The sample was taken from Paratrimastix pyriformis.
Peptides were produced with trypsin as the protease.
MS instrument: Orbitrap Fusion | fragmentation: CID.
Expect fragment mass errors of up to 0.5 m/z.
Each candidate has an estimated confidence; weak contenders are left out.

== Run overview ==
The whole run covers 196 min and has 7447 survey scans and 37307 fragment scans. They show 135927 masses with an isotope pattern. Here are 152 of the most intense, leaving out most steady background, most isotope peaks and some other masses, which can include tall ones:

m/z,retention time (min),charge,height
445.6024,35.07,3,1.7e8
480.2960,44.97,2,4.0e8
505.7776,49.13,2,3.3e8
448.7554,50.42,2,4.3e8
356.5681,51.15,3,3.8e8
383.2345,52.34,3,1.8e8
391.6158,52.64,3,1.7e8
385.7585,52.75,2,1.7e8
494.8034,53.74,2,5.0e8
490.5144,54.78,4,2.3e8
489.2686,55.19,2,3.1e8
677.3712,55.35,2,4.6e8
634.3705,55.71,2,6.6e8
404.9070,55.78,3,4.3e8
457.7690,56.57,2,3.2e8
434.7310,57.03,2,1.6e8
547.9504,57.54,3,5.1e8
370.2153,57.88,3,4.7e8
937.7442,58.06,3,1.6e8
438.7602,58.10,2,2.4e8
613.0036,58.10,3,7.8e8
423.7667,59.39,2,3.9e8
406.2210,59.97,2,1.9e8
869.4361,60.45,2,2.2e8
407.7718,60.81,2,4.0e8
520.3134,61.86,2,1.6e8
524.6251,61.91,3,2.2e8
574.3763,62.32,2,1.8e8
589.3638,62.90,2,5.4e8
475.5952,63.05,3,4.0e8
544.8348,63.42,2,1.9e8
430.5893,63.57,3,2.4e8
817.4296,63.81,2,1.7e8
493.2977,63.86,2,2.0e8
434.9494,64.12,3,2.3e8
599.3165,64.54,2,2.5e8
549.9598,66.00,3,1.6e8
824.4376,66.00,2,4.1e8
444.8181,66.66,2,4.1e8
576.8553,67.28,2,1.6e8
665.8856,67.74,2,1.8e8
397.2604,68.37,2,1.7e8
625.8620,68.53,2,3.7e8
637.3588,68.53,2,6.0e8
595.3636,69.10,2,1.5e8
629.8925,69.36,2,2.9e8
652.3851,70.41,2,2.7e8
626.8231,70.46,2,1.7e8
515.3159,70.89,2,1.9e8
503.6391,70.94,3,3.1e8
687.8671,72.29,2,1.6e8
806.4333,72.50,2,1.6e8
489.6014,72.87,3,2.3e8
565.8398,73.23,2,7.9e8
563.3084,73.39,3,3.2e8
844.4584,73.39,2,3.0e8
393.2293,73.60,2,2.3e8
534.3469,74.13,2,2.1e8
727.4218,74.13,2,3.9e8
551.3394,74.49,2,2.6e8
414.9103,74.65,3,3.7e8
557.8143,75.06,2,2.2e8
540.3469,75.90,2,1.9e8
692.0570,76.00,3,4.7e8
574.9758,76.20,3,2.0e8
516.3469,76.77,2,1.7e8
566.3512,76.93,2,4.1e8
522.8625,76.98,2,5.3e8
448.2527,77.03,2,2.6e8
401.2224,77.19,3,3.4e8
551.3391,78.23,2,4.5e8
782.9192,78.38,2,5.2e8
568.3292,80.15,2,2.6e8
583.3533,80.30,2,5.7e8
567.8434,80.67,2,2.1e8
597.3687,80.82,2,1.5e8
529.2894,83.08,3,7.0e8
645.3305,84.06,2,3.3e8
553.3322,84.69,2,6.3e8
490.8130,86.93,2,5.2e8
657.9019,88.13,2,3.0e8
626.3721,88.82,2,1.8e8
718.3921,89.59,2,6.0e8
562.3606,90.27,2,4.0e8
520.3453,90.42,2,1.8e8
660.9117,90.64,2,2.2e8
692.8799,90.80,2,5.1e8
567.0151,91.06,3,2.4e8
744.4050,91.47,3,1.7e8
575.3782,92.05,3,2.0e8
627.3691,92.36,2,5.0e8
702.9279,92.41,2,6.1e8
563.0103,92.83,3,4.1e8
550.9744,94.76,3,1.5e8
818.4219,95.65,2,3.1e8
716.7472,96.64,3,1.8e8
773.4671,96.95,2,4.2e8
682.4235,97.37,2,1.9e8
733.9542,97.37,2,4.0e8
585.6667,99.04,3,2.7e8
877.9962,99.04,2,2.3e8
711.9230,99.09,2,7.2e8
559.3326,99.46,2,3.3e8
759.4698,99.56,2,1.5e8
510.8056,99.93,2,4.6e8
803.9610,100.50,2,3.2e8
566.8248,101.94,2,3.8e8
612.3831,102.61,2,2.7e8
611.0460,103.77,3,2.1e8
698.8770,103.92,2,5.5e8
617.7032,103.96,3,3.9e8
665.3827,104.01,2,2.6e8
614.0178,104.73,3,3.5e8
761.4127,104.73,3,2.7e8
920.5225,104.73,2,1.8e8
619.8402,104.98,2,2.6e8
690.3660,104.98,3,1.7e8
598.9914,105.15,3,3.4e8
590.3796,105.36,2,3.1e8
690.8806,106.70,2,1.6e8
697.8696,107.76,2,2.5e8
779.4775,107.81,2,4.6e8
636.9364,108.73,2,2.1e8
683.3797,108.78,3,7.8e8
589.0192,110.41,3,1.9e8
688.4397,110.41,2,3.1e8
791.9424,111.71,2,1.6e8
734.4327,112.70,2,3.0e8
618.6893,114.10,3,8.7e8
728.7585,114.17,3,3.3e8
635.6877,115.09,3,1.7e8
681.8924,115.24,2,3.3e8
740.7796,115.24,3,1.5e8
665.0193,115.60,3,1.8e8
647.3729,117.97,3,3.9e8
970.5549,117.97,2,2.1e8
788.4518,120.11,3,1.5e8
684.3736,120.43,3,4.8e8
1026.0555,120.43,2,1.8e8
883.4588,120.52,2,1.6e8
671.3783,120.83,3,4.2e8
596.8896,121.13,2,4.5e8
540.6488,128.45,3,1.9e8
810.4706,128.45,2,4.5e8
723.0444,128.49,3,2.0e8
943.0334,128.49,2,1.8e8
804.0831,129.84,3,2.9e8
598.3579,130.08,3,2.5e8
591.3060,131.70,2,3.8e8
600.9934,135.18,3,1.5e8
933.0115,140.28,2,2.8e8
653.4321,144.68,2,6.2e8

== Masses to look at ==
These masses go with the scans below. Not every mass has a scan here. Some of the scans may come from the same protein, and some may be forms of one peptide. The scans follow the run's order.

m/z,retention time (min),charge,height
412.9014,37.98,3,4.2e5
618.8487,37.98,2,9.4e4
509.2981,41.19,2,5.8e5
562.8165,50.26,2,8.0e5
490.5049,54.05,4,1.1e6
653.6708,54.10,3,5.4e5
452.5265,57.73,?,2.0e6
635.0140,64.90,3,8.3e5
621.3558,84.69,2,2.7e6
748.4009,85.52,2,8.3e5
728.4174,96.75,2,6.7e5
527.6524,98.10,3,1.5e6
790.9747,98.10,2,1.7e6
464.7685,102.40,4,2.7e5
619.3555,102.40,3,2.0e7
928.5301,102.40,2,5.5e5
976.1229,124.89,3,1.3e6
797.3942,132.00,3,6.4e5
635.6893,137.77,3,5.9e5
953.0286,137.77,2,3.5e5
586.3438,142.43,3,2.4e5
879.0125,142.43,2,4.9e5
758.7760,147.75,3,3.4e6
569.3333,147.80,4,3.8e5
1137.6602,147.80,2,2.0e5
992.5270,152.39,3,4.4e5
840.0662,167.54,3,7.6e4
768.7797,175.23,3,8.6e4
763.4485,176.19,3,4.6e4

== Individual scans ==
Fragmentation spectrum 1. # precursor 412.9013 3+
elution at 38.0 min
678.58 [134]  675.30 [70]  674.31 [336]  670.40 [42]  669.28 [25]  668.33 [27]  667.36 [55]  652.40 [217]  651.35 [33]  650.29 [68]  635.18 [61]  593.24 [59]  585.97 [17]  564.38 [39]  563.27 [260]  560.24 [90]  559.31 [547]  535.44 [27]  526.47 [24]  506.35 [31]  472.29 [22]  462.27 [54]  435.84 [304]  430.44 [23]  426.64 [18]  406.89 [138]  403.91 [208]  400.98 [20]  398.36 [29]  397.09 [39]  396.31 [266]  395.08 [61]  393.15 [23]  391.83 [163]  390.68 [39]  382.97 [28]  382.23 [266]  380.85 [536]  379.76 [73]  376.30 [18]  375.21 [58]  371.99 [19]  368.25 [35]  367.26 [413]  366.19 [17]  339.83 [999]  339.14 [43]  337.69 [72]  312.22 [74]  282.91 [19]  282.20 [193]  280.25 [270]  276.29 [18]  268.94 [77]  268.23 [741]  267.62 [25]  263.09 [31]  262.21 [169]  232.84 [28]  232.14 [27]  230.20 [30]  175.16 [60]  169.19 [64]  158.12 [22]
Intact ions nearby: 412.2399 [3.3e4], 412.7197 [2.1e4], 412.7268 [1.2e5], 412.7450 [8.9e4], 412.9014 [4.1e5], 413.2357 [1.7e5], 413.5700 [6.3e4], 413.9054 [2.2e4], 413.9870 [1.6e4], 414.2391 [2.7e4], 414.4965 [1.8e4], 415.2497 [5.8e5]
Suggested sequence: (+229.16)-HPVDPSVTR
P(correct): 99%
Other contenders: none in contention
Protein: CCDC77 protein (PAPYR_1818, A0ABQ8UTF5)
Assignments: 158.12 -> y1-NH3+; 175.16 -> y1+; 280.25 -> y5++; 282.20 -> b3++; 337.69 -> y6++; 339.83 -> b4++; 367.26 -> b1+; 368.25 -> b1+ isotope; 375.21 -> y3+; 376.30 -> y3+ isotope; 406.89 -> prec-H2O+++; 435.84 -> y8++; 462.27 -> y4+; 535.44 -> a3+; 559.31 -> y5+; 560.24 -> y5+ isotope; 563.27 -> b3+; 564.38 -> b3+ isotope; 674.31 -> y6+; 675.30 -> y6+ isotope

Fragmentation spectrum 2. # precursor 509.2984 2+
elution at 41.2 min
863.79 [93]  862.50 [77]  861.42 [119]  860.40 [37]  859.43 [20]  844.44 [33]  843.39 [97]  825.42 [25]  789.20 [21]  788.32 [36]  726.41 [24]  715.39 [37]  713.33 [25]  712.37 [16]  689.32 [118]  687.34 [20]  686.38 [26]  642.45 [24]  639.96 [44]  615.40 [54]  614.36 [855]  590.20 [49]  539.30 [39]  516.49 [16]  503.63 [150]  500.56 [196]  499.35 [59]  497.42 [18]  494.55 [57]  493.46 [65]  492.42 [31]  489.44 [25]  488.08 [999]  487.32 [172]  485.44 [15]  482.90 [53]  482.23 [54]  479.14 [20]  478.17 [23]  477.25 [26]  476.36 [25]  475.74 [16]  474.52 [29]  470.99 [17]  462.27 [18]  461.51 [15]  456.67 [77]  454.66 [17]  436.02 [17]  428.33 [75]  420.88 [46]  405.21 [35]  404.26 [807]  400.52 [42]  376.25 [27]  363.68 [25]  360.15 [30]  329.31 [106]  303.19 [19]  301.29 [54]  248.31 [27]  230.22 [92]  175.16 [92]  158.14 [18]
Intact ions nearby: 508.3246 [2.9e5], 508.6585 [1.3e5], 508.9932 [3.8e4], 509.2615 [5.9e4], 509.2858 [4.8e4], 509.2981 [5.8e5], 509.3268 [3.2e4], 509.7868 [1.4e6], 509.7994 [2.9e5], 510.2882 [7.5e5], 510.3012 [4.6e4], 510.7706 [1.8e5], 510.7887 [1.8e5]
Suggested sequence: (+229.16)-VVADTQR
P(correct): 98%
Other contenders: none in contention
Protein: deoxyribose-phosphate aldolase (PAPYR_5681, A0ABQ8ULX1)
Assignments: 175.16 -> y1+; 301.29 -> a1+; 303.19 -> y2+; 329.31 -> b1+; 404.26 -> y3+; 405.21 -> y3+ isotope; 428.33 -> b2+; 499.35 -> b3+; 500.56 -> prec-H2O++; 590.20 -> y5+; 614.36 -> b4+; 615.40 -> b4+ isotope; 689.32 -> y6+; 715.39 -> b5+; 825.42 -> b6-H2O+; 843.39 -> b6+; 844.44 -> b6+ isotope

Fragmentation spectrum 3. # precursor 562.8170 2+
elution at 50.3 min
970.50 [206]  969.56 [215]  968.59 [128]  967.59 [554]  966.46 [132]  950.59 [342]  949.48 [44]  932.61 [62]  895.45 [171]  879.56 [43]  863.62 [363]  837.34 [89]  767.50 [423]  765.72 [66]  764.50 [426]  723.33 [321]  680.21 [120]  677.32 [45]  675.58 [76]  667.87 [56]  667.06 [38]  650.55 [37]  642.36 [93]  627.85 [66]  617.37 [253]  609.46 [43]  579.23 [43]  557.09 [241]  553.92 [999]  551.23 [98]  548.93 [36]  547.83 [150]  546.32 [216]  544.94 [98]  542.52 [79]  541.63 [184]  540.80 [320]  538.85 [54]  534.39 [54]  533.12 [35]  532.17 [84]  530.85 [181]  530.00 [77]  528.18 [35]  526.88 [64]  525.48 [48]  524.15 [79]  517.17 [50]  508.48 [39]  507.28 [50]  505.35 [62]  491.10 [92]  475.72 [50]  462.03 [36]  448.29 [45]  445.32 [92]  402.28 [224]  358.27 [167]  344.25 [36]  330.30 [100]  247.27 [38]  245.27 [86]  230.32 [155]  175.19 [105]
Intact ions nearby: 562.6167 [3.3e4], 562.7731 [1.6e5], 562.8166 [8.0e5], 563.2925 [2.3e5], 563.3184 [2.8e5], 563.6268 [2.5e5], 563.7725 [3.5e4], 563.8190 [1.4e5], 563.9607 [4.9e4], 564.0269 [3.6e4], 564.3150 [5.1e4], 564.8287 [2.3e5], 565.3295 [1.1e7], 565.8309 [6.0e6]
Suggested sequence: (+229.16)-QSTAFVSR
P(correct): 99%
Other contenders: none in contention
Protein: CCDC77 protein (PAPYR_1818, A0ABQ8UTF5)
Assignments: 175.19 -> y1+; 245.27 -> y2-NH3+; 330.30 -> a1+; 344.25 -> y3-NH3+; 358.27 -> b1+; 445.32 -> b2+; 546.32 -> b3+; 553.92 -> prec-H2O++; 617.37 -> b4+; 764.50 -> b5+; 767.50 -> y7+; 863.62 -> b6+; 932.61 -> b7-H2O+; 950.59 -> b7+

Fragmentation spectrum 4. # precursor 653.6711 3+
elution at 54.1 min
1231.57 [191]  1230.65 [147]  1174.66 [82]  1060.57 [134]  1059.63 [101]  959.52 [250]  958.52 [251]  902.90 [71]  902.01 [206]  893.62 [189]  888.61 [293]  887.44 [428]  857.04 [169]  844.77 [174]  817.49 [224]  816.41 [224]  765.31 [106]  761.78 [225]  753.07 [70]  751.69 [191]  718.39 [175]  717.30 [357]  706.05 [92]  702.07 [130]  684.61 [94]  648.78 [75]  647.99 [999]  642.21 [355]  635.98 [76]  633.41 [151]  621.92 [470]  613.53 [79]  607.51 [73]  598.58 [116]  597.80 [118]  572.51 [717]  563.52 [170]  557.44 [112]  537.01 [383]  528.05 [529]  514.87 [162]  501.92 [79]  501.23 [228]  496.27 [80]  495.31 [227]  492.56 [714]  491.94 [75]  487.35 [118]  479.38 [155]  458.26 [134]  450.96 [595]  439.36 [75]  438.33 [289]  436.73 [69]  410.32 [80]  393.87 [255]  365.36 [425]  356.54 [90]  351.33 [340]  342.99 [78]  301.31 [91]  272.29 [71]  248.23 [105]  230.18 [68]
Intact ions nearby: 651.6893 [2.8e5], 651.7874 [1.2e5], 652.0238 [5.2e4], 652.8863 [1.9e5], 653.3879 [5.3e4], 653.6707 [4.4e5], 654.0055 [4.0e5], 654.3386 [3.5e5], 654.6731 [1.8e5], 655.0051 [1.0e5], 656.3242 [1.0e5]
Suggested sequence: (+229.16)-AHGPHGNTAAVC(+57.02)VWPR
P(correct): 99%
Other contenders: none in contention
Protein: deoxyribose-phosphate aldolase (PAPYR_5681, A0ABQ8ULX1)
Assignments: 248.23 -> b3++; 272.29 -> y2+; 301.31 -> b1+; 365.36 -> b5++; 393.87 -> b6++; 410.32 -> a2+; 438.33 -> b2+; 439.36 -> b2+ isotope; 450.96 -> b7++; 458.26 -> y3+; 495.31 -> b3+; 496.27 -> b3+ isotope; 501.23 -> b8++; 528.05 -> b9-H2O++; 537.01 -> b9++; 557.44 -> y4+; 563.52 -> b10-H2O++ or b14+++; 572.51 -> b10++; 621.92 -> b11++; 647.99 -> prec-H2O+++; 684.61 -> y12++; 702.07 -> b12++; 717.30 -> y5+; 718.39 -> y5+ isotope; 751.69 -> b13++; 761.78 -> y14++; 816.41 -> y6+; 844.77 -> b14++; 887.44 -> y7+; 888.61 -> y7+ isotope; 958.52 -> y8+; 1059.63 -> y9+; 1230.65 -> y11+

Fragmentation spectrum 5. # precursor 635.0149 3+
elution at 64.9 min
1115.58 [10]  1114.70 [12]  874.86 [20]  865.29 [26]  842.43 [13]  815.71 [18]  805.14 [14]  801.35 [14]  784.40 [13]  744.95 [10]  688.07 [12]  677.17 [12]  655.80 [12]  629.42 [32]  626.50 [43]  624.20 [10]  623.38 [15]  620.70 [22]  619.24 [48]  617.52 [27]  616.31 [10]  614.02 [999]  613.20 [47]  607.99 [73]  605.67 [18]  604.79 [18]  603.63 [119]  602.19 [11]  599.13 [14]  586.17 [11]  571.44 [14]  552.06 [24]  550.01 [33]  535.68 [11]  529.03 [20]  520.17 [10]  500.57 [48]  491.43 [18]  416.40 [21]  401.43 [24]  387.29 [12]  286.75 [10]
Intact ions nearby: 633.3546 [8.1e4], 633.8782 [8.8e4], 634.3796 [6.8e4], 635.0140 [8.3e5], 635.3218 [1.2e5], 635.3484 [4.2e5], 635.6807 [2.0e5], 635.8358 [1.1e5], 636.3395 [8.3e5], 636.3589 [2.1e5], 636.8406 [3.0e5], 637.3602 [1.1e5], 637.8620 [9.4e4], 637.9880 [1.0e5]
Suggested sequence: (+229.16)-RGETQPTVEM(+15.99)IAAVR
P(correct): 99%
Other contenders: none in contention
Protein: deoxyribose-phosphate aldolase (PAPYR_5681, A0ABQ8ULX1)
Assignments: 401.43 -> b5++; 416.40 -> y4+; 500.57 -> b7++; 550.01 -> b8++; 552.06 -> y10++; 614.02 -> b9++; 865.29 -> b14++

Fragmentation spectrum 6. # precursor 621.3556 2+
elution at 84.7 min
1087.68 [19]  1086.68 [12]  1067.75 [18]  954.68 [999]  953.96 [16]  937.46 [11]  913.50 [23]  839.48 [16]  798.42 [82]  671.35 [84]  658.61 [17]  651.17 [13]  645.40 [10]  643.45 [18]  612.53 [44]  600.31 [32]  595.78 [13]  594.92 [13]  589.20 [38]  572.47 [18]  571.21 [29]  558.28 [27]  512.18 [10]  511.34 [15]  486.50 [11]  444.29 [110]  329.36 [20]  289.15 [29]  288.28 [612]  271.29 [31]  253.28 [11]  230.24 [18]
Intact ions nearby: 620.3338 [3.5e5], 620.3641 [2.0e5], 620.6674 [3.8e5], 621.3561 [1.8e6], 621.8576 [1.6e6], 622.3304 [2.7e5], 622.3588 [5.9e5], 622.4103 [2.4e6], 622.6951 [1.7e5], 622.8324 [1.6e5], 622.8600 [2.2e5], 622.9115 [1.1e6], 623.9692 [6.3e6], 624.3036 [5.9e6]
Suggested sequence: (+229.16)-VDNLPADIR
P(correct): 90%
Other contenders: none in contention
Protein: NYN domain-containing protein (PAPYR_2716, A0ABQ8UR02)
Assignments: 271.29 -> y2-NH3+; 288.28 -> y2+; 444.29 -> b2+; 558.28 -> b3+; 571.21 -> y5+; 612.53 -> prec-H2O++; 671.35 -> b4+; 798.42 -> y7+; 913.50 -> y8+; 954.68 -> b7+

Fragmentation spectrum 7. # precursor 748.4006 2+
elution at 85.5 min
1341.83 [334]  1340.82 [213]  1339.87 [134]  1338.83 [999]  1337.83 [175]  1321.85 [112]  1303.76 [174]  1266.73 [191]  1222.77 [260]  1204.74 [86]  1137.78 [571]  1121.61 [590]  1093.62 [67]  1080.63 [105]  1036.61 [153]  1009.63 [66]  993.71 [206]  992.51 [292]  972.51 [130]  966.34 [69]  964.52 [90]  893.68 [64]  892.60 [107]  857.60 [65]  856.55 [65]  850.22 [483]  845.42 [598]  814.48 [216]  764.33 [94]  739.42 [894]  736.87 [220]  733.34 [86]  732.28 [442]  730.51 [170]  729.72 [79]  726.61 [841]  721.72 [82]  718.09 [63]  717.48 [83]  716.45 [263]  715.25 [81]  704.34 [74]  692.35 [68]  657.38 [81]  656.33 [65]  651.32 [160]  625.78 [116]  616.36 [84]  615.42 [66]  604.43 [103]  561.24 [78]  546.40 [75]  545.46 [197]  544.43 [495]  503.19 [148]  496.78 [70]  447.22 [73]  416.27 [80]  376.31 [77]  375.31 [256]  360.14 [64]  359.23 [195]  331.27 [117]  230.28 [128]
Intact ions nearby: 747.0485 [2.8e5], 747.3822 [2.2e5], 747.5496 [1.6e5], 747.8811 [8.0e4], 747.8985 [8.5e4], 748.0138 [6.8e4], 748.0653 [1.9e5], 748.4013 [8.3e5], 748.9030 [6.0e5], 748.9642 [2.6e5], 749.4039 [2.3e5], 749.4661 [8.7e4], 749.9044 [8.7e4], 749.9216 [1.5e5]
Suggested sequence: (+229.16)-EGSTQLFETVR
P(correct): 99%
Other contenders: none in contention
Protein: CCDC77 protein (PAPYR_1818, A0ABQ8UTF5)
Assignments: 331.27 -> a1+; 359.23 -> b1+; 360.14 -> b1+ isotope; 375.31 -> y3+; 376.31 -> y3+ isotope; 416.27 -> b2+; 503.19 -> b3+; 604.43 -> b4+; 651.32 -> y5+; 704.34 -> a5+; 715.25 -> b5-NH3+; 732.28 -> b5+; 733.34 -> b5+ isotope; 739.42 -> prec-H2O++; 764.33 -> y6+; 845.42 -> b6+; 892.60 -> y7+; 893.68 -> y7+ isotope; 964.52 -> a7+; 992.51 -> b7+; 1080.63 -> y9+; 1093.62 -> a8+; 1121.61 -> b8+; 1137.78 -> y10+; 1204.74 -> b9-H2O+; 1222.77 -> b9+; 1303.76 -> b10-H2O+; 1321.85 -> b10+

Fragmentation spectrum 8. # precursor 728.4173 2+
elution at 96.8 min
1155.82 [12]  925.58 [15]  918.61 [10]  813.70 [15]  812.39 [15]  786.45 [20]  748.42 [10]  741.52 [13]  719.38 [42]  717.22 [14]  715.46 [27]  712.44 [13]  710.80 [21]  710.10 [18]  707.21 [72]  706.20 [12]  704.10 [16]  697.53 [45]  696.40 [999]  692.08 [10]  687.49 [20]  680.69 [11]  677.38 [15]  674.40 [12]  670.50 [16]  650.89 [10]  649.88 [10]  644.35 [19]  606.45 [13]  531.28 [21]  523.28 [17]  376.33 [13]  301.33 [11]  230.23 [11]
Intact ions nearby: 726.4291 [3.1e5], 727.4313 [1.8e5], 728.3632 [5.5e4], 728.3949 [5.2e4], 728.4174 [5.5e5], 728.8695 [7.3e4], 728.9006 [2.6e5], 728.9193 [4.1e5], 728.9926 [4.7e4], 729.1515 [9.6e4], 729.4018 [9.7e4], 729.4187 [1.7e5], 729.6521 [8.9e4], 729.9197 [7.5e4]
Suggested sequence: (+229.16)-ATELAAM(+15.99)FK(+229.16)
P(correct): 90%
Other contenders: none in contention
Protein: N-acylglucosamine 2-epimerase (PAPYR_3440, A0ABQ8UMJ9)
Assignments: 531.28 -> b3+; 715.46 -> b5+; 719.38 -> prec-H2O++; 786.45 -> b6+

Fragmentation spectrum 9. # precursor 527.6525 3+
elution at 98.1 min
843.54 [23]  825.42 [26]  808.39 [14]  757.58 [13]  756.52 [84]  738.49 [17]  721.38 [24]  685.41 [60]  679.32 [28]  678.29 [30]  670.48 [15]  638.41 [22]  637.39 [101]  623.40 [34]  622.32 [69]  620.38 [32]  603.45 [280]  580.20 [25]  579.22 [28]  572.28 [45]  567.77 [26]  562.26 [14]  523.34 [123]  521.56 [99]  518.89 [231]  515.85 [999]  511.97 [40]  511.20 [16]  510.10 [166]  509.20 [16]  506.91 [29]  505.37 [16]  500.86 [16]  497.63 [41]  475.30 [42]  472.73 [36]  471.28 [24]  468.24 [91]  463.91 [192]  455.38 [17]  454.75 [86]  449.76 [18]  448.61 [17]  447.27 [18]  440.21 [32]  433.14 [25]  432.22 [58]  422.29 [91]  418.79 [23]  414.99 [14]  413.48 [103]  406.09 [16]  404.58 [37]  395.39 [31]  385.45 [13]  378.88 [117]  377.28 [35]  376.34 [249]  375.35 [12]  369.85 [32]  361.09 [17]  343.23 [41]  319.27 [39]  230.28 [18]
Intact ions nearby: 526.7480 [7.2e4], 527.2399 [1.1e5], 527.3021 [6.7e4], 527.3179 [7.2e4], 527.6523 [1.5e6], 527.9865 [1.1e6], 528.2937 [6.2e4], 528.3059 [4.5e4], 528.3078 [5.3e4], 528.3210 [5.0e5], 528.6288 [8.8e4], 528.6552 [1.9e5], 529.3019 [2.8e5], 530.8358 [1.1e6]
Suggested sequence: (+229.16)-QTLLASTNFK(+229.16)
P(correct): 99%
Other contenders: none in contention
Protein: Cilia- and flagella-associated protein 52 (PAPYR_7297, A0ABQ8UDE3)
Assignments: 376.34 -> y1+; 377.28 -> y1+ isotope; 378.88 -> b5++; 413.48 -> y5++ or b6-H2O++; 422.29 -> b6++; 463.91 -> b7-H2O++; 523.34 -> y2+; 572.28 -> b3+; 603.45 -> b9++ or y9-H2O++; 620.38 -> y3-NH3+; 637.39 -> y3+; 638.41 -> y3+ isotope; 685.41 -> b4+; 721.38 -> y4-NH3+; 756.52 -> b5+; 757.58 -> b5+ isotope; 825.42 -> y5+; 843.54 -> b6+

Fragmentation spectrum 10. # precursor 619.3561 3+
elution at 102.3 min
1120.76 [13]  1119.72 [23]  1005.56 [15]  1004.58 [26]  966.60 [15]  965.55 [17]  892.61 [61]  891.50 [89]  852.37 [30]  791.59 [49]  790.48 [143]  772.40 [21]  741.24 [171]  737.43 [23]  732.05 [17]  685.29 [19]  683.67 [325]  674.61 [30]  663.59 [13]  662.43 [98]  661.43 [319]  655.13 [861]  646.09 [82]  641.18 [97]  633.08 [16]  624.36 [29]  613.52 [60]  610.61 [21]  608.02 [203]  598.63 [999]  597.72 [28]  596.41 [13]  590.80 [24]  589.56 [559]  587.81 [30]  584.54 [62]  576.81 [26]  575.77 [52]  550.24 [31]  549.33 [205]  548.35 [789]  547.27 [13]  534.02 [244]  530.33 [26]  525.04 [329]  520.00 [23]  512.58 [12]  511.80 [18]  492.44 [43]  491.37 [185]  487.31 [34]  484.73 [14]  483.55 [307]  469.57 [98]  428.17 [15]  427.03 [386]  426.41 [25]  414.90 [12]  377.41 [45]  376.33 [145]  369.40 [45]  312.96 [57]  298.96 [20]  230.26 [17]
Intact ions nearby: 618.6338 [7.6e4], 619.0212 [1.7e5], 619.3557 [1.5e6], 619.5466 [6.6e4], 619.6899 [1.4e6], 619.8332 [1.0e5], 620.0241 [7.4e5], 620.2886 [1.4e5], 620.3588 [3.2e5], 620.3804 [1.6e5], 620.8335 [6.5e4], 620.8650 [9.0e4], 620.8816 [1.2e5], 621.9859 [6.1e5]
Suggested sequence: (+229.16)-GISHLDLTELGDK(+229.16)
P(correct): 99%
Other contenders: none in contention
Protein: deoxyribose-phosphate aldolase (PAPYR_5681, A0ABQ8ULX1)
Assignments: 312.96 -> b4++; 369.40 -> b5++; 376.33 -> y1+; 377.41 -> y1+ isotope; 427.03 -> b6++; 483.55 -> b7++; 487.31 -> b3+; 491.37 -> y2+; 492.44 -> y2+ isotope; 525.04 -> b8-H2O++; 530.33 -> y3-H2O+; 534.02 -> b8++; 548.35 -> y3+; 549.33 -> y3+ isotope; 589.56 -> b9-H2O++; 598.63 -> b9++; 608.02 -> y9-H2O++; 624.36 -> b4+; 646.09 -> b10-H2O++; 655.13 -> b10++; 661.43 -> y4+; 662.43 -> y4+ isotope; 683.67 -> b11++; 737.43 -> b5+; 741.24 -> b12++; 772.40 -> y5-H2O+; 790.48 -> y5+; 791.59 -> y5+ isotope; 852.37 -> b6+; 891.50 -> y6+; 892.61 -> y6+ isotope; 965.55 -> b7+; 1004.58 -> y7+; 1005.56 -> y7+ isotope; 1119.72 -> y8+; 1120.76 -> y8+ isotope

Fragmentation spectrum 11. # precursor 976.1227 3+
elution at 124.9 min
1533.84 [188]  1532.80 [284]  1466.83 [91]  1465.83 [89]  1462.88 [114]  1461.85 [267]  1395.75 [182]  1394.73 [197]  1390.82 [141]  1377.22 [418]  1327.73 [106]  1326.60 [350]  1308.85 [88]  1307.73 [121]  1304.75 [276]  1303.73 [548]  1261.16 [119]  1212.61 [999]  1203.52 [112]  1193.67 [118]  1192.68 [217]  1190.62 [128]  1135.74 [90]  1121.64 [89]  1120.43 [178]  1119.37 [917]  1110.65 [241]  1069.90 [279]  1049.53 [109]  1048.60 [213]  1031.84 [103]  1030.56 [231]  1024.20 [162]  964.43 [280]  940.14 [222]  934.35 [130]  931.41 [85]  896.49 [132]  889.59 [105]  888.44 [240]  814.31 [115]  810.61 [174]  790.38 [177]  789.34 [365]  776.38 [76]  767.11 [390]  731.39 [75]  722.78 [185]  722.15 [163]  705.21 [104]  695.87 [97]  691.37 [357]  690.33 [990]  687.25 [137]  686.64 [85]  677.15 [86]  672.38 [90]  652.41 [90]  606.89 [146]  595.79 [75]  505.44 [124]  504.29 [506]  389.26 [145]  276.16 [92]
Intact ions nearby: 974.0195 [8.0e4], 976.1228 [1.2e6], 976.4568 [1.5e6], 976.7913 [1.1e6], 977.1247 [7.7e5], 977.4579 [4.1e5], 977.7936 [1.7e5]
Suggested sequence: (+229.16)-INNENSEC(+57.02)ISAASDGSC(+57.02)VVWDLTR
P(correct): 99%
Other contenders: none in contention
Protein: Cilia- and flagella-associated protein 52 (PAPYR_7297, A0ABQ8UDE3)
Assignments: 276.16 -> y2+; 389.26 -> y3+; 504.29 -> y4+; 505.44 -> y4+ isotope; 595.79 -> b8++; 672.38 -> y5-H2O+ or a4+; 690.33 -> y5+; 691.37 -> y5+ isotope; 731.39 -> b11++; 767.11 -> b12++; 789.34 -> y6+; 790.38 -> y6+ isotope; 810.61 -> b13++; 814.31 -> b5+; 888.44 -> y7+; 889.59 -> y7+ isotope; 896.49 -> b15++; 940.14 -> b16++ or y17-H2O++; 1030.56 -> b7+; 1048.60 -> y8+; 1049.53 -> y8+ isotope; 1069.90 -> b18++; 1119.37 -> b19++; 1135.74 -> y9+; 1190.62 -> b8+; 1192.68 -> y10+; 1193.67 -> y10+ isotope; 1303.73 -> b9+; 1304.75 -> b9+ isotope; 1307.73 -> y11+; 1308.85 -> y11+ isotope; 1390.82 -> b10+; 1394.73 -> y12+; 1395.75 -> y12+ isotope; 1461.85 -> b11+; 1462.88 -> b11+ isotope; 1465.83 -> y13+; 1466.83 -> y13+ isotope; 1532.80 -> b12+; 1533.84 -> b12+ isotope

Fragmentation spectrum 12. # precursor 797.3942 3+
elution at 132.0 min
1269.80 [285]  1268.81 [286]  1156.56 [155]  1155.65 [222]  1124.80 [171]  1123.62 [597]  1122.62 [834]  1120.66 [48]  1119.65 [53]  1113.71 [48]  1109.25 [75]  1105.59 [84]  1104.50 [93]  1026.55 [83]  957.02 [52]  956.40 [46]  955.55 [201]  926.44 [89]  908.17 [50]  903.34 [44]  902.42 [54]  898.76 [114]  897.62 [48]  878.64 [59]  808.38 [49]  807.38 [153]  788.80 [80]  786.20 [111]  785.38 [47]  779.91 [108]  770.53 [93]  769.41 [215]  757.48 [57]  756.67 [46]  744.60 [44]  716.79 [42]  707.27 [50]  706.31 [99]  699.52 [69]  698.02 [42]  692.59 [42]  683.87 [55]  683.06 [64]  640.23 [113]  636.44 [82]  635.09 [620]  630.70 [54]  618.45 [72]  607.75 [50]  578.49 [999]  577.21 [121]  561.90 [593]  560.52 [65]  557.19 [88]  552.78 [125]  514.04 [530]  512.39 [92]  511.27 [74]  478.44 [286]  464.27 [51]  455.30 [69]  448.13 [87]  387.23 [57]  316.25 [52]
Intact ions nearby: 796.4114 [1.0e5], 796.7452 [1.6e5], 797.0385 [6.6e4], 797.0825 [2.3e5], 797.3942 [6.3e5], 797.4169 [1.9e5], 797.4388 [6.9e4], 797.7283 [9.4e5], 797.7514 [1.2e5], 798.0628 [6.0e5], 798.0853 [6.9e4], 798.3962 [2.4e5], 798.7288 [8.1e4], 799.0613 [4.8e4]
Suggested sequence: (+229.16)-GPQQEWAELPFATEEC(+57.02)LR
P(correct): 99%
Other contenders: none in contention
Protein: deoxyribose-phosphate aldolase (PAPYR_5681, A0ABQ8ULX1)
Assignments: 448.13 -> y3+; 478.44 -> b6++; 512.39 -> b3+; 552.78 -> y9-H2O++; 561.90 -> y9++; 577.21 -> y4+; 578.49 -> b8++; 618.45 -> y10++; 635.09 -> b9++; 640.23 -> b4+; 683.06 -> y11++; 706.31 -> y5+; 707.27 -> y5+ isotope; 769.41 -> b5+; 770.53 -> b5+ isotope; 807.38 -> y6+; 808.38 -> y6+ isotope; 898.76 -> b14-H2O++; 955.55 -> b6+; 956.40 -> b6+ isotope; 1026.55 -> b7+; 1104.50 -> y9-H2O+; 1122.62 -> y9+; 1123.62 -> y9+ isotope; 1155.65 -> b8+; 1156.56 -> b8+ isotope; 1268.81 -> b9+; 1269.80 -> b9+ isotope

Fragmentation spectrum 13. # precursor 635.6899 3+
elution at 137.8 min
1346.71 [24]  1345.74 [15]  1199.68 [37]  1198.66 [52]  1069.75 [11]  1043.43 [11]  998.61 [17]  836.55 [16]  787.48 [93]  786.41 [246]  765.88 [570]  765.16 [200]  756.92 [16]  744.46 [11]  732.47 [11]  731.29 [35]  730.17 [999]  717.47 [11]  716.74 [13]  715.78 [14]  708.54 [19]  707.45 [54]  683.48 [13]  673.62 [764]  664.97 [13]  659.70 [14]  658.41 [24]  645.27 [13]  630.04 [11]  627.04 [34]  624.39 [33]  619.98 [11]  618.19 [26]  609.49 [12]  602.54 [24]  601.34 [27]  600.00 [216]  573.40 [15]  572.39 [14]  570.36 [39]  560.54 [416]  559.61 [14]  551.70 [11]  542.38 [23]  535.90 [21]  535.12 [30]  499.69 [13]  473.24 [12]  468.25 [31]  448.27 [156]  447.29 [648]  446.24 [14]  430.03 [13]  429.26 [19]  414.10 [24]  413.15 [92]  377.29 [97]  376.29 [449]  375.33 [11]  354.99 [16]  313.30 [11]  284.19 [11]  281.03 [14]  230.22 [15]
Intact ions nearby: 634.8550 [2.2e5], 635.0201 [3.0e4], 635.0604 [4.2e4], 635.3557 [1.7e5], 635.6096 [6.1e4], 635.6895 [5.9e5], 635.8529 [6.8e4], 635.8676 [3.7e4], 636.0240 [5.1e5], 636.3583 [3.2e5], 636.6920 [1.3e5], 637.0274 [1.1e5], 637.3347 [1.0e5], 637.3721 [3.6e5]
Suggested sequence: (+229.16)-DWAALPDAEFIAK(+229.16)
P(correct): 99%
Other contenders: none in contention
Protein: DUF4203 domain-containing protein (PAPYR_5199, A0ABQ8UKG6)
Assignments: 376.29 -> y1+; 377.29 -> y1+ isotope; 447.29 -> y2+; 448.27 -> y2+ isotope; 542.38 -> y3-H2O+; 560.54 -> y8++ or y3+; 600.00 -> b9++; 673.62 -> b10++; 707.45 -> y4+; 708.54 -> y4+ isotope; 730.17 -> b11++; 765.88 -> b12++; 786.41 -> b5+; 787.48 -> b5+ isotope; 1198.66 -> b9+; 1199.68 -> b9+ isotope

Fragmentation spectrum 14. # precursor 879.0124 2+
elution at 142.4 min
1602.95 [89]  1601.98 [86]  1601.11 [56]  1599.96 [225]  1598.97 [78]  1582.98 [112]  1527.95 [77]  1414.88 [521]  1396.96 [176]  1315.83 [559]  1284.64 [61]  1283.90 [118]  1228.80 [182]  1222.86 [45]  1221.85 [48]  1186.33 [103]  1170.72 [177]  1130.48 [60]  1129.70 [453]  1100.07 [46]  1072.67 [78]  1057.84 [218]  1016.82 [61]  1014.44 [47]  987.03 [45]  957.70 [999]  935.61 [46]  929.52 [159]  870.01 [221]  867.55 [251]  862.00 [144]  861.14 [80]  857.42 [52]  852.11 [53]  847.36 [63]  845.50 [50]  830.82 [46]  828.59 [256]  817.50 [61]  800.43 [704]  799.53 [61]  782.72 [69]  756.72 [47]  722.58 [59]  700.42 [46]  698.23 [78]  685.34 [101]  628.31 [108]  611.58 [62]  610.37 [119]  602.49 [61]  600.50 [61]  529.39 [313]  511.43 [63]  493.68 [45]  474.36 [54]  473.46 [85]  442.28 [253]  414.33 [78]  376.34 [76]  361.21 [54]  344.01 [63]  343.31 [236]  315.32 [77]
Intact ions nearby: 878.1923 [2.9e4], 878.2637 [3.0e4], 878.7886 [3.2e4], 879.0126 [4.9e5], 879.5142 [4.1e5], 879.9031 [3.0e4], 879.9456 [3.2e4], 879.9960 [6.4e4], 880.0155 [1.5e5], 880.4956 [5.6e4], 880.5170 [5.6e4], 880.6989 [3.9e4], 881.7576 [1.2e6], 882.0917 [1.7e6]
Suggested sequence: (+229.16)-IVSVGDEGAILIWR
P(correct): 99%
Other contenders: none in contention
Protein: Cilia- and flagella-associated protein 52 (PAPYR_7297, A0ABQ8UDE3)
Assignments: 315.32 -> a1+; 343.31 -> b1+; 361.21 -> y2+; 414.33 -> a2+; 442.28 -> b2+; 511.43 -> b3-H2O+; 529.39 -> b3+; 600.50 -> a4+; 610.37 -> b4-H2O+; 628.31 -> b4+; 685.34 -> b5+; 700.42 -> y5+; 782.72 -> b6-H2O+; 800.43 -> b6+; 828.59 -> y7+; 870.01 -> prec-H2O++; 929.52 -> b7+; 957.70 -> y8+; 1057.84 -> b9+; 1072.67 -> y9+; 1129.70 -> y10+; 1170.72 -> b10+; 1228.80 -> y11+; 1283.90 -> b11+; 1315.83 -> y12+; 1396.96 -> b12+; 1414.88 -> y13+; 1582.98 -> b13+

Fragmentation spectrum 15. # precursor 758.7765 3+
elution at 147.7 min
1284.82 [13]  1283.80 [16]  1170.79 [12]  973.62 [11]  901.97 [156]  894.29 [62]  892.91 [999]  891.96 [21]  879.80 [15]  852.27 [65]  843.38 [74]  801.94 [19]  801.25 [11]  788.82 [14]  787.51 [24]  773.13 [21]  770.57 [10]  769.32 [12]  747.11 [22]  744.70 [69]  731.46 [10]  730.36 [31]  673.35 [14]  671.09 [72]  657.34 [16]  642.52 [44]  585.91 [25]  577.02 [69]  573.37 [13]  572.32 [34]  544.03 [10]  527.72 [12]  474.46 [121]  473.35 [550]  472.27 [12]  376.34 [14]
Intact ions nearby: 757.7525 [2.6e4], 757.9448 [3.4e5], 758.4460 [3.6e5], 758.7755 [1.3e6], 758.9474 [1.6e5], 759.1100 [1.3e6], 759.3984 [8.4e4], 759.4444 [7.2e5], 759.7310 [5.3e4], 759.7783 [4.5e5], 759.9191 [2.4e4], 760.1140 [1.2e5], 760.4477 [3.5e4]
Suggested sequence: (+229.16)-GEQLVLDSVIGFGGTVPK(+229.16)
P(correct): 99%
Other contenders: none in contention
Protein: Cilia- and flagella-associated protein 52 (PAPYR_7297, A0ABQ8UDE3)
Assignments: 473.35 -> y2+; 474.46 -> y2+ isotope; 572.32 -> y3+; 573.37 -> y3+ isotope; 577.02 -> b9-H2O++; 585.91 -> b9++; 642.52 -> b10++; 671.09 -> b11++; 730.36 -> y5+; 731.46 -> y5+ isotope; 744.70 -> b12++; 773.13 -> b13++; 787.51 -> y6+; 892.91 -> b16-H2O++; 901.97 -> b16++

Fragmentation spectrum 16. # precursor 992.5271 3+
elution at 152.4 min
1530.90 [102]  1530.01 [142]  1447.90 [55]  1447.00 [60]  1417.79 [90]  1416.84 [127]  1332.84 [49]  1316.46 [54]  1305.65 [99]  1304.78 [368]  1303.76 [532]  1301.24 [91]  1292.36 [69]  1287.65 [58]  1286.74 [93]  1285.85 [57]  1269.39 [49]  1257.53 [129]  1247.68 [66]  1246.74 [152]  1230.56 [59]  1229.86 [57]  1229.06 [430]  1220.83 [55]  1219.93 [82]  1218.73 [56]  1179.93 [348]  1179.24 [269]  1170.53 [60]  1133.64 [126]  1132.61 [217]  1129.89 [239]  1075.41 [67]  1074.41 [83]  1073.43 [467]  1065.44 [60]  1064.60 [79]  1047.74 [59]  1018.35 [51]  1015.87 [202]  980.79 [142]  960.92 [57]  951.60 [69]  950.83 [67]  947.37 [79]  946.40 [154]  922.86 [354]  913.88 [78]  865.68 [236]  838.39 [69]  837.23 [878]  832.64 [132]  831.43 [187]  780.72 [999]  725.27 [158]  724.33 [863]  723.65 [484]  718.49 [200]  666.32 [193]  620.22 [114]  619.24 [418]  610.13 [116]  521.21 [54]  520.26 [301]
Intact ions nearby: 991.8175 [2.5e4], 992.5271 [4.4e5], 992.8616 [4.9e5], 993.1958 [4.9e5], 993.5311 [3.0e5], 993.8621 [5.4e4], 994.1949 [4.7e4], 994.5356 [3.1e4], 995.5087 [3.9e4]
Suggested sequence: (+229.16)-DRFELGVTAIDLLGNGEDLVVGSGSGR
P(correct): 99%
Other contenders: none in contention
Protein: Cilia- and flagella-associated protein 52 (PAPYR_7297, A0ABQ8UDE3)
Assignments: 520.26 -> y6+; 521.21 -> y6+ isotope; 610.13 -> b9++; 619.24 -> y7+; 620.22 -> y7+ isotope; 666.32 -> b10++; 718.49 -> y8+; 724.33 -> b11++; 780.72 -> b12++; 831.43 -> y9+; 837.23 -> b13++; 865.68 -> b14++; 922.86 -> b15++; 946.40 -> y10+; 1015.87 -> b17++; 1073.43 -> b18++; 1129.89 -> b19++; 1132.61 -> y12+; 1133.64 -> y12+ isotope; 1179.24 -> b20++; 1218.73 -> b9+; 1219.93 -> b21-H2O++; 1229.06 -> b21++; 1246.74 -> y13+; 1247.68 -> y13+ isotope; 1257.53 -> b22++; 1303.76 -> y14+; 1304.78 -> y14+ isotope; 1316.46 -> y26++; 1416.84 -> y15+; 1417.79 -> y15+ isotope; 1447.00 -> b11+; 1447.90 -> b11+ isotope; 1530.01 -> y16+; 1530.90 -> y16+ isotope

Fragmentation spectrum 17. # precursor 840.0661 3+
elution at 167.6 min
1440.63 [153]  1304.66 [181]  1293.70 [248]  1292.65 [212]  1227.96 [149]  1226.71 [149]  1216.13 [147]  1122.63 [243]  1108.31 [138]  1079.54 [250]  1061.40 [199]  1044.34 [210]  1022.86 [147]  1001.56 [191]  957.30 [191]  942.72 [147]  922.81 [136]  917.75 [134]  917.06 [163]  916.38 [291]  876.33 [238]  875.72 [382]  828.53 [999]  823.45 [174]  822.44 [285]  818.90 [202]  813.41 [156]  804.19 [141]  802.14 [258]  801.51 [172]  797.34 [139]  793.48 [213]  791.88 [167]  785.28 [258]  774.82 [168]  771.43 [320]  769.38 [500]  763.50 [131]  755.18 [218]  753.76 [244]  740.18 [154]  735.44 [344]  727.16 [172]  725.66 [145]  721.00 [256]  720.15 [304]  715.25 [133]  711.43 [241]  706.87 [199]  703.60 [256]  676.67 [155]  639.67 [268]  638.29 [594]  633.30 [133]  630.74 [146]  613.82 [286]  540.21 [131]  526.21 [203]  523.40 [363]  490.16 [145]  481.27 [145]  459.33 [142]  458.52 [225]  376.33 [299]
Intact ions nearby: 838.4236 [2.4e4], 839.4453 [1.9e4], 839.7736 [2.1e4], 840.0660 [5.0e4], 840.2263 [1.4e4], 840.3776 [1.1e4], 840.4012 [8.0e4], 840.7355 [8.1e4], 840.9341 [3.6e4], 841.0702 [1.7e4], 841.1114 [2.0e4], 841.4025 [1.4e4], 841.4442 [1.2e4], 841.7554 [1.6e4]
Suggested sequence: (+229.16)-FGWDSQN(+0.98)GGIFYFMDM(+15.99)K(+229.16)
P(correct): 85%
Other contenders: (+229.16)-FGWDSQ(+0.98)NGGIFYFMDM(+15.99)K(+229.16) [10%]
Protein: N-acylglucosamine 2-epimerase (PAPYR_3440, A0ABQ8UMJ9)
Assignments, taking the likeliest candidate: 376.33 -> y1+; 523.40 -> y2+; 613.82 -> y7++; 638.29 -> y3+; 711.43 -> b11-H2O++; 720.15 -> b11++; 735.44 -> b4+; 769.38 -> y4+; 802.14 -> b12++; 822.44 -> b5+; 823.45 -> b5+ isotope; 875.72 -> b13++; 916.38 -> y5+; 1079.54 -> y6+; 1122.63 -> b8+; 1226.71 -> y7+; 1292.65 -> b10+

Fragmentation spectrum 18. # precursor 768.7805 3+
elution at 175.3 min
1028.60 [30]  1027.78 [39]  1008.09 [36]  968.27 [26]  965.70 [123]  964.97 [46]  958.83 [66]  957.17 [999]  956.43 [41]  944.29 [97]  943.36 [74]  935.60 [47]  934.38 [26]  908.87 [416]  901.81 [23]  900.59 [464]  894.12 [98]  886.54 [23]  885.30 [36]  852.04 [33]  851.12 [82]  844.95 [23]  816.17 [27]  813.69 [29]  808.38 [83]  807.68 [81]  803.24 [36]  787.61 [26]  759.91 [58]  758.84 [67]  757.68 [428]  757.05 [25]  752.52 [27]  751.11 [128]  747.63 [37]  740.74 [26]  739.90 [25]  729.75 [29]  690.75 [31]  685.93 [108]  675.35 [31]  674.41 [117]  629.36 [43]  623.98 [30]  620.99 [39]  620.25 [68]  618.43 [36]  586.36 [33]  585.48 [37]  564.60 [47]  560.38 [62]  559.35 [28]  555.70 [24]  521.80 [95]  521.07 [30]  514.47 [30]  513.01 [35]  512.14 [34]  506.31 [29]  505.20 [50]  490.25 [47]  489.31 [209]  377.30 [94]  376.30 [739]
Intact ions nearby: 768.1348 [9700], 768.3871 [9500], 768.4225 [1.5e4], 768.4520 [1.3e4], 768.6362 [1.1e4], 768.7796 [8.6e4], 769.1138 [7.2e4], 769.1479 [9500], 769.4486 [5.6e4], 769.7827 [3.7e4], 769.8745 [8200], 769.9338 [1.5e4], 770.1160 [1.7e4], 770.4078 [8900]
Suggested sequence: (+229.16)-SPVSATLAATEIM(+15.99)LNAIK(+229.16)
P(correct): 99%
Other contenders: none in contention
Protein: deoxyribose-phosphate aldolase (PAPYR_5681, A0ABQ8ULX1)
Assignments: 376.30 -> y1+; 377.30 -> y1+ isotope; 489.31 -> y2+; 490.25 -> y2+ isotope; 560.38 -> y3+; 674.41 -> y4+; 675.35 -> y4+ isotope; 685.93 -> b12++; 787.61 -> y5+; 808.38 -> y13-H2O++; 908.87 -> b16++

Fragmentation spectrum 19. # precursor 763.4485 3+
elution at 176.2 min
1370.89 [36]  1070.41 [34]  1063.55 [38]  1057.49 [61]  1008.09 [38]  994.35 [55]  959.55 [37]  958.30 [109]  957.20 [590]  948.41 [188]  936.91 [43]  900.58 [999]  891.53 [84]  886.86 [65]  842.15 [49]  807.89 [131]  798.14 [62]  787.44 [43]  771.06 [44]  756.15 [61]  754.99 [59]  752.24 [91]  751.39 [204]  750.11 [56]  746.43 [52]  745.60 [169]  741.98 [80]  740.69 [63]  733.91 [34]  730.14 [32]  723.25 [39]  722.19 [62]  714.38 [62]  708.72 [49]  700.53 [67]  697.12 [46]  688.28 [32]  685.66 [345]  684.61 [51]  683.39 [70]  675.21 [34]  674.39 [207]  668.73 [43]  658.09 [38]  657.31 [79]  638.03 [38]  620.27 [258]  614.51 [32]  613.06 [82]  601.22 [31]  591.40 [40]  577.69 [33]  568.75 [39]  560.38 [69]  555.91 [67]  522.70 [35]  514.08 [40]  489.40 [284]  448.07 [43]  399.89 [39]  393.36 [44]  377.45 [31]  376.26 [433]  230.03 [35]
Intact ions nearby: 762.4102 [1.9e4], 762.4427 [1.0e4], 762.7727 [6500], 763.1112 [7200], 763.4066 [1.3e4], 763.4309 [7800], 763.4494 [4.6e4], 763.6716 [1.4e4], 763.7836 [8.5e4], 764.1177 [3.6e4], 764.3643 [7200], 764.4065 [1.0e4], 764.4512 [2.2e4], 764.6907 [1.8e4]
Compared with scan 18, the neutral mass is about 16.00 Da lighter. Shared peaks include that scan's b12++, y1+, y2+, y3+, y4+ and y5+.
Suggested sequence: (+229.16)-SPVSATLAATEIMLNAIK(+229.16)
P(correct): 90%
Other contenders: none in contention
Protein: deoxyribose-phosphate aldolase (PAPYR_5681, A0ABQ8ULX1)
Assignments: 376.26 -> y1+; 377.45 -> y1+ isotope; 489.40 -> y2+; 560.38 -> y3+; 620.27 -> b11-H2O++; 674.39 -> y4+; 675.21 -> y4+ isotope; 685.66 -> b12++; 751.39 -> b13++; 787.44 -> y5+; 807.89 -> b14++; 891.53 -> b16-H2O++; 900.58 -> b16++ or y6-H2O+; 948.41 -> b17-H2O++ or b17-NH3++; 957.20 -> b17++; 1370.89 -> b12+

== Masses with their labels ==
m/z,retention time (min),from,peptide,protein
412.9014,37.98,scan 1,(+229.16)-HPVDPSVTR,CCDC77 protein (A0ABQ8UTF5)
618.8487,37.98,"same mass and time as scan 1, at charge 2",(+229.16)-HPVDPSVTR,CCDC77 protein (A0ABQ8UTF5)
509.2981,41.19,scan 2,(+229.16)-VVADTQR,deoxyribose-phosphate aldolase (A0ABQ8ULX1)
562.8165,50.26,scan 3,(+229.16)-QSTAFVSR,CCDC77 protein (A0ABQ8UTF5)
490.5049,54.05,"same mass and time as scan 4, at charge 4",(+229.16)-AHGPHGNTAAVC(+57.02)VWPR,deoxyribose-phosphate aldolase (A0ABQ8ULX1)
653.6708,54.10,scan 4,(+229.16)-AHGPHGNTAAVC(+57.02)VWPR,deoxyribose-phosphate aldolase (A0ABQ8ULX1)
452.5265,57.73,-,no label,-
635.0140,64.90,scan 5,(+229.16)-RGETQPTVEM(+15.99)IAAVR,deoxyribose-phosphate aldolase (A0ABQ8ULX1)
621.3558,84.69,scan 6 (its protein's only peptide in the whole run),(+229.16)-VDNLPADIR,NYN domain-containing protein (A0ABQ8UR02) (rests on one peptide)
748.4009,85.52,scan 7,(+229.16)-EGSTQLFETVR,CCDC77 protein (A0ABQ8UTF5)
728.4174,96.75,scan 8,(+229.16)-ATELAAM(+15.99)FK(+229.16),N-acylglucosamine 2-epimerase (A0ABQ8UMJ9)
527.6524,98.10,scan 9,(+229.16)-QTLLASTNFK(+229.16),Cilia- and flagella-associated protein 52 (A0ABQ8UDE3)
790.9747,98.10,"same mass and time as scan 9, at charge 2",(+229.16)-QTLLASTNFK(+229.16),Cilia- and flagella-associated protein 52 (A0ABQ8UDE3)
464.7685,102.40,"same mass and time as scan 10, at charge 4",(+229.16)-GISHLDLTELGDK(+229.16),deoxyribose-phosphate aldolase (A0ABQ8ULX1)
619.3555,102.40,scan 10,(+229.16)-GISHLDLTELGDK(+229.16),deoxyribose-phosphate aldolase (A0ABQ8ULX1)
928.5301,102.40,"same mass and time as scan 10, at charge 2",(+229.16)-GISHLDLTELGDK(+229.16),deoxyribose-phosphate aldolase (A0ABQ8ULX1)
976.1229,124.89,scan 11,(+229.16)-INNENSEC(+57.02)ISAASDGSC(+57.02)VVWDLTR,Cilia- and flagella-associated protein 52 (A0ABQ8UDE3)
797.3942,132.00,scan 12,(+229.16)-GPQQEWAELPFATEEC(+57.02)LR,deoxyribose-phosphate aldolase (A0ABQ8ULX1)
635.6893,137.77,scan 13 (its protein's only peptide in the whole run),(+229.16)-DWAALPDAEFIAK(+229.16),DUF4203 domain-containing protein (A0ABQ8UKG6) (rests on one peptide)
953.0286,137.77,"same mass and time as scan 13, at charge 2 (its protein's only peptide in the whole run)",(+229.16)-DWAALPDAEFIAK(+229.16),DUF4203 domain-containing protein (A0ABQ8UKG6) (rests on one peptide)
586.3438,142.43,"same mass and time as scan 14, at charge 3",(+229.16)-IVSVGDEGAILIWR,Cilia- and flagella-associated protein 52 (A0ABQ8UDE3)
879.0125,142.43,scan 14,(+229.16)-IVSVGDEGAILIWR,Cilia- and flagella-associated protein 52 (A0ABQ8UDE3)
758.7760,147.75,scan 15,(+229.16)-GEQLVLDSVIGFGGTVPK(+229.16),Cilia- and flagella-associated protein 52 (A0ABQ8UDE3)
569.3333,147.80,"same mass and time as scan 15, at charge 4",(+229.16)-GEQLVLDSVIGFGGTVPK(+229.16),Cilia- and flagella-associated protein 52 (A0ABQ8UDE3)
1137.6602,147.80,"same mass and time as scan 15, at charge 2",(+229.16)-GEQLVLDSVIGFGGTVPK(+229.16),Cilia- and flagella-associated protein 52 (A0ABQ8UDE3)
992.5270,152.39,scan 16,(+229.16)-DRFELGVTAIDLLGNGEDLVVGSGSGR,Cilia- and flagella-associated protein 52 (A0ABQ8UDE3)
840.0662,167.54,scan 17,(+229.16)-FGWDSQN(+0.98)GGIFYFMDM(+15.99)K(+229.16) (site uncertain),N-acylglucosamine 2-epimerase (A0ABQ8UMJ9)
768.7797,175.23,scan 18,(+229.16)-SPVSATLAATEIM(+15.99)LNAIK(+229.16),deoxyribose-phosphate aldolase (A0ABQ8ULX1)
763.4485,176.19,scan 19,(+229.16)-SPVSATLAATEIMLNAIK(+229.16),deoxyribose-phosphate aldolase (A0ABQ8ULX1)

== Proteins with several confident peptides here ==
- Scans 1, 3 and 7: 3 peptides of CCDC77 protein (PAPYR_1818, A0ABQ8UTF5). These scans cover residues 183-193, 211-219 and 404-411 of its 535 residues.
- Scans 2, 4, 5, 10, 12, 18 and 19: 6 peptides of deoxyribose-phosphate aldolase (PAPYR_5681, A0ABQ8ULX1). These scans cover residues 37-54, 237-249, 262-277, 309-315, 335-349 and 395-412 of its 480 residues.
- Scans 8 and 17: 2 peptides of N-acylglucosamine 2-epimerase (PAPYR_3440, A0ABQ8UMJ9). These scans cover residues 19-27 and 311-327 of its 430 residues.
- Scans 9, 11, 14, 15 and 16: 5 peptides of Cilia- and flagella-associated protein 52 (PAPYR_7297, A0ABQ8UDE3). These scans cover residues 9-26, 244-270, 559-582, 587-596 and 691-704 of its 788 residues.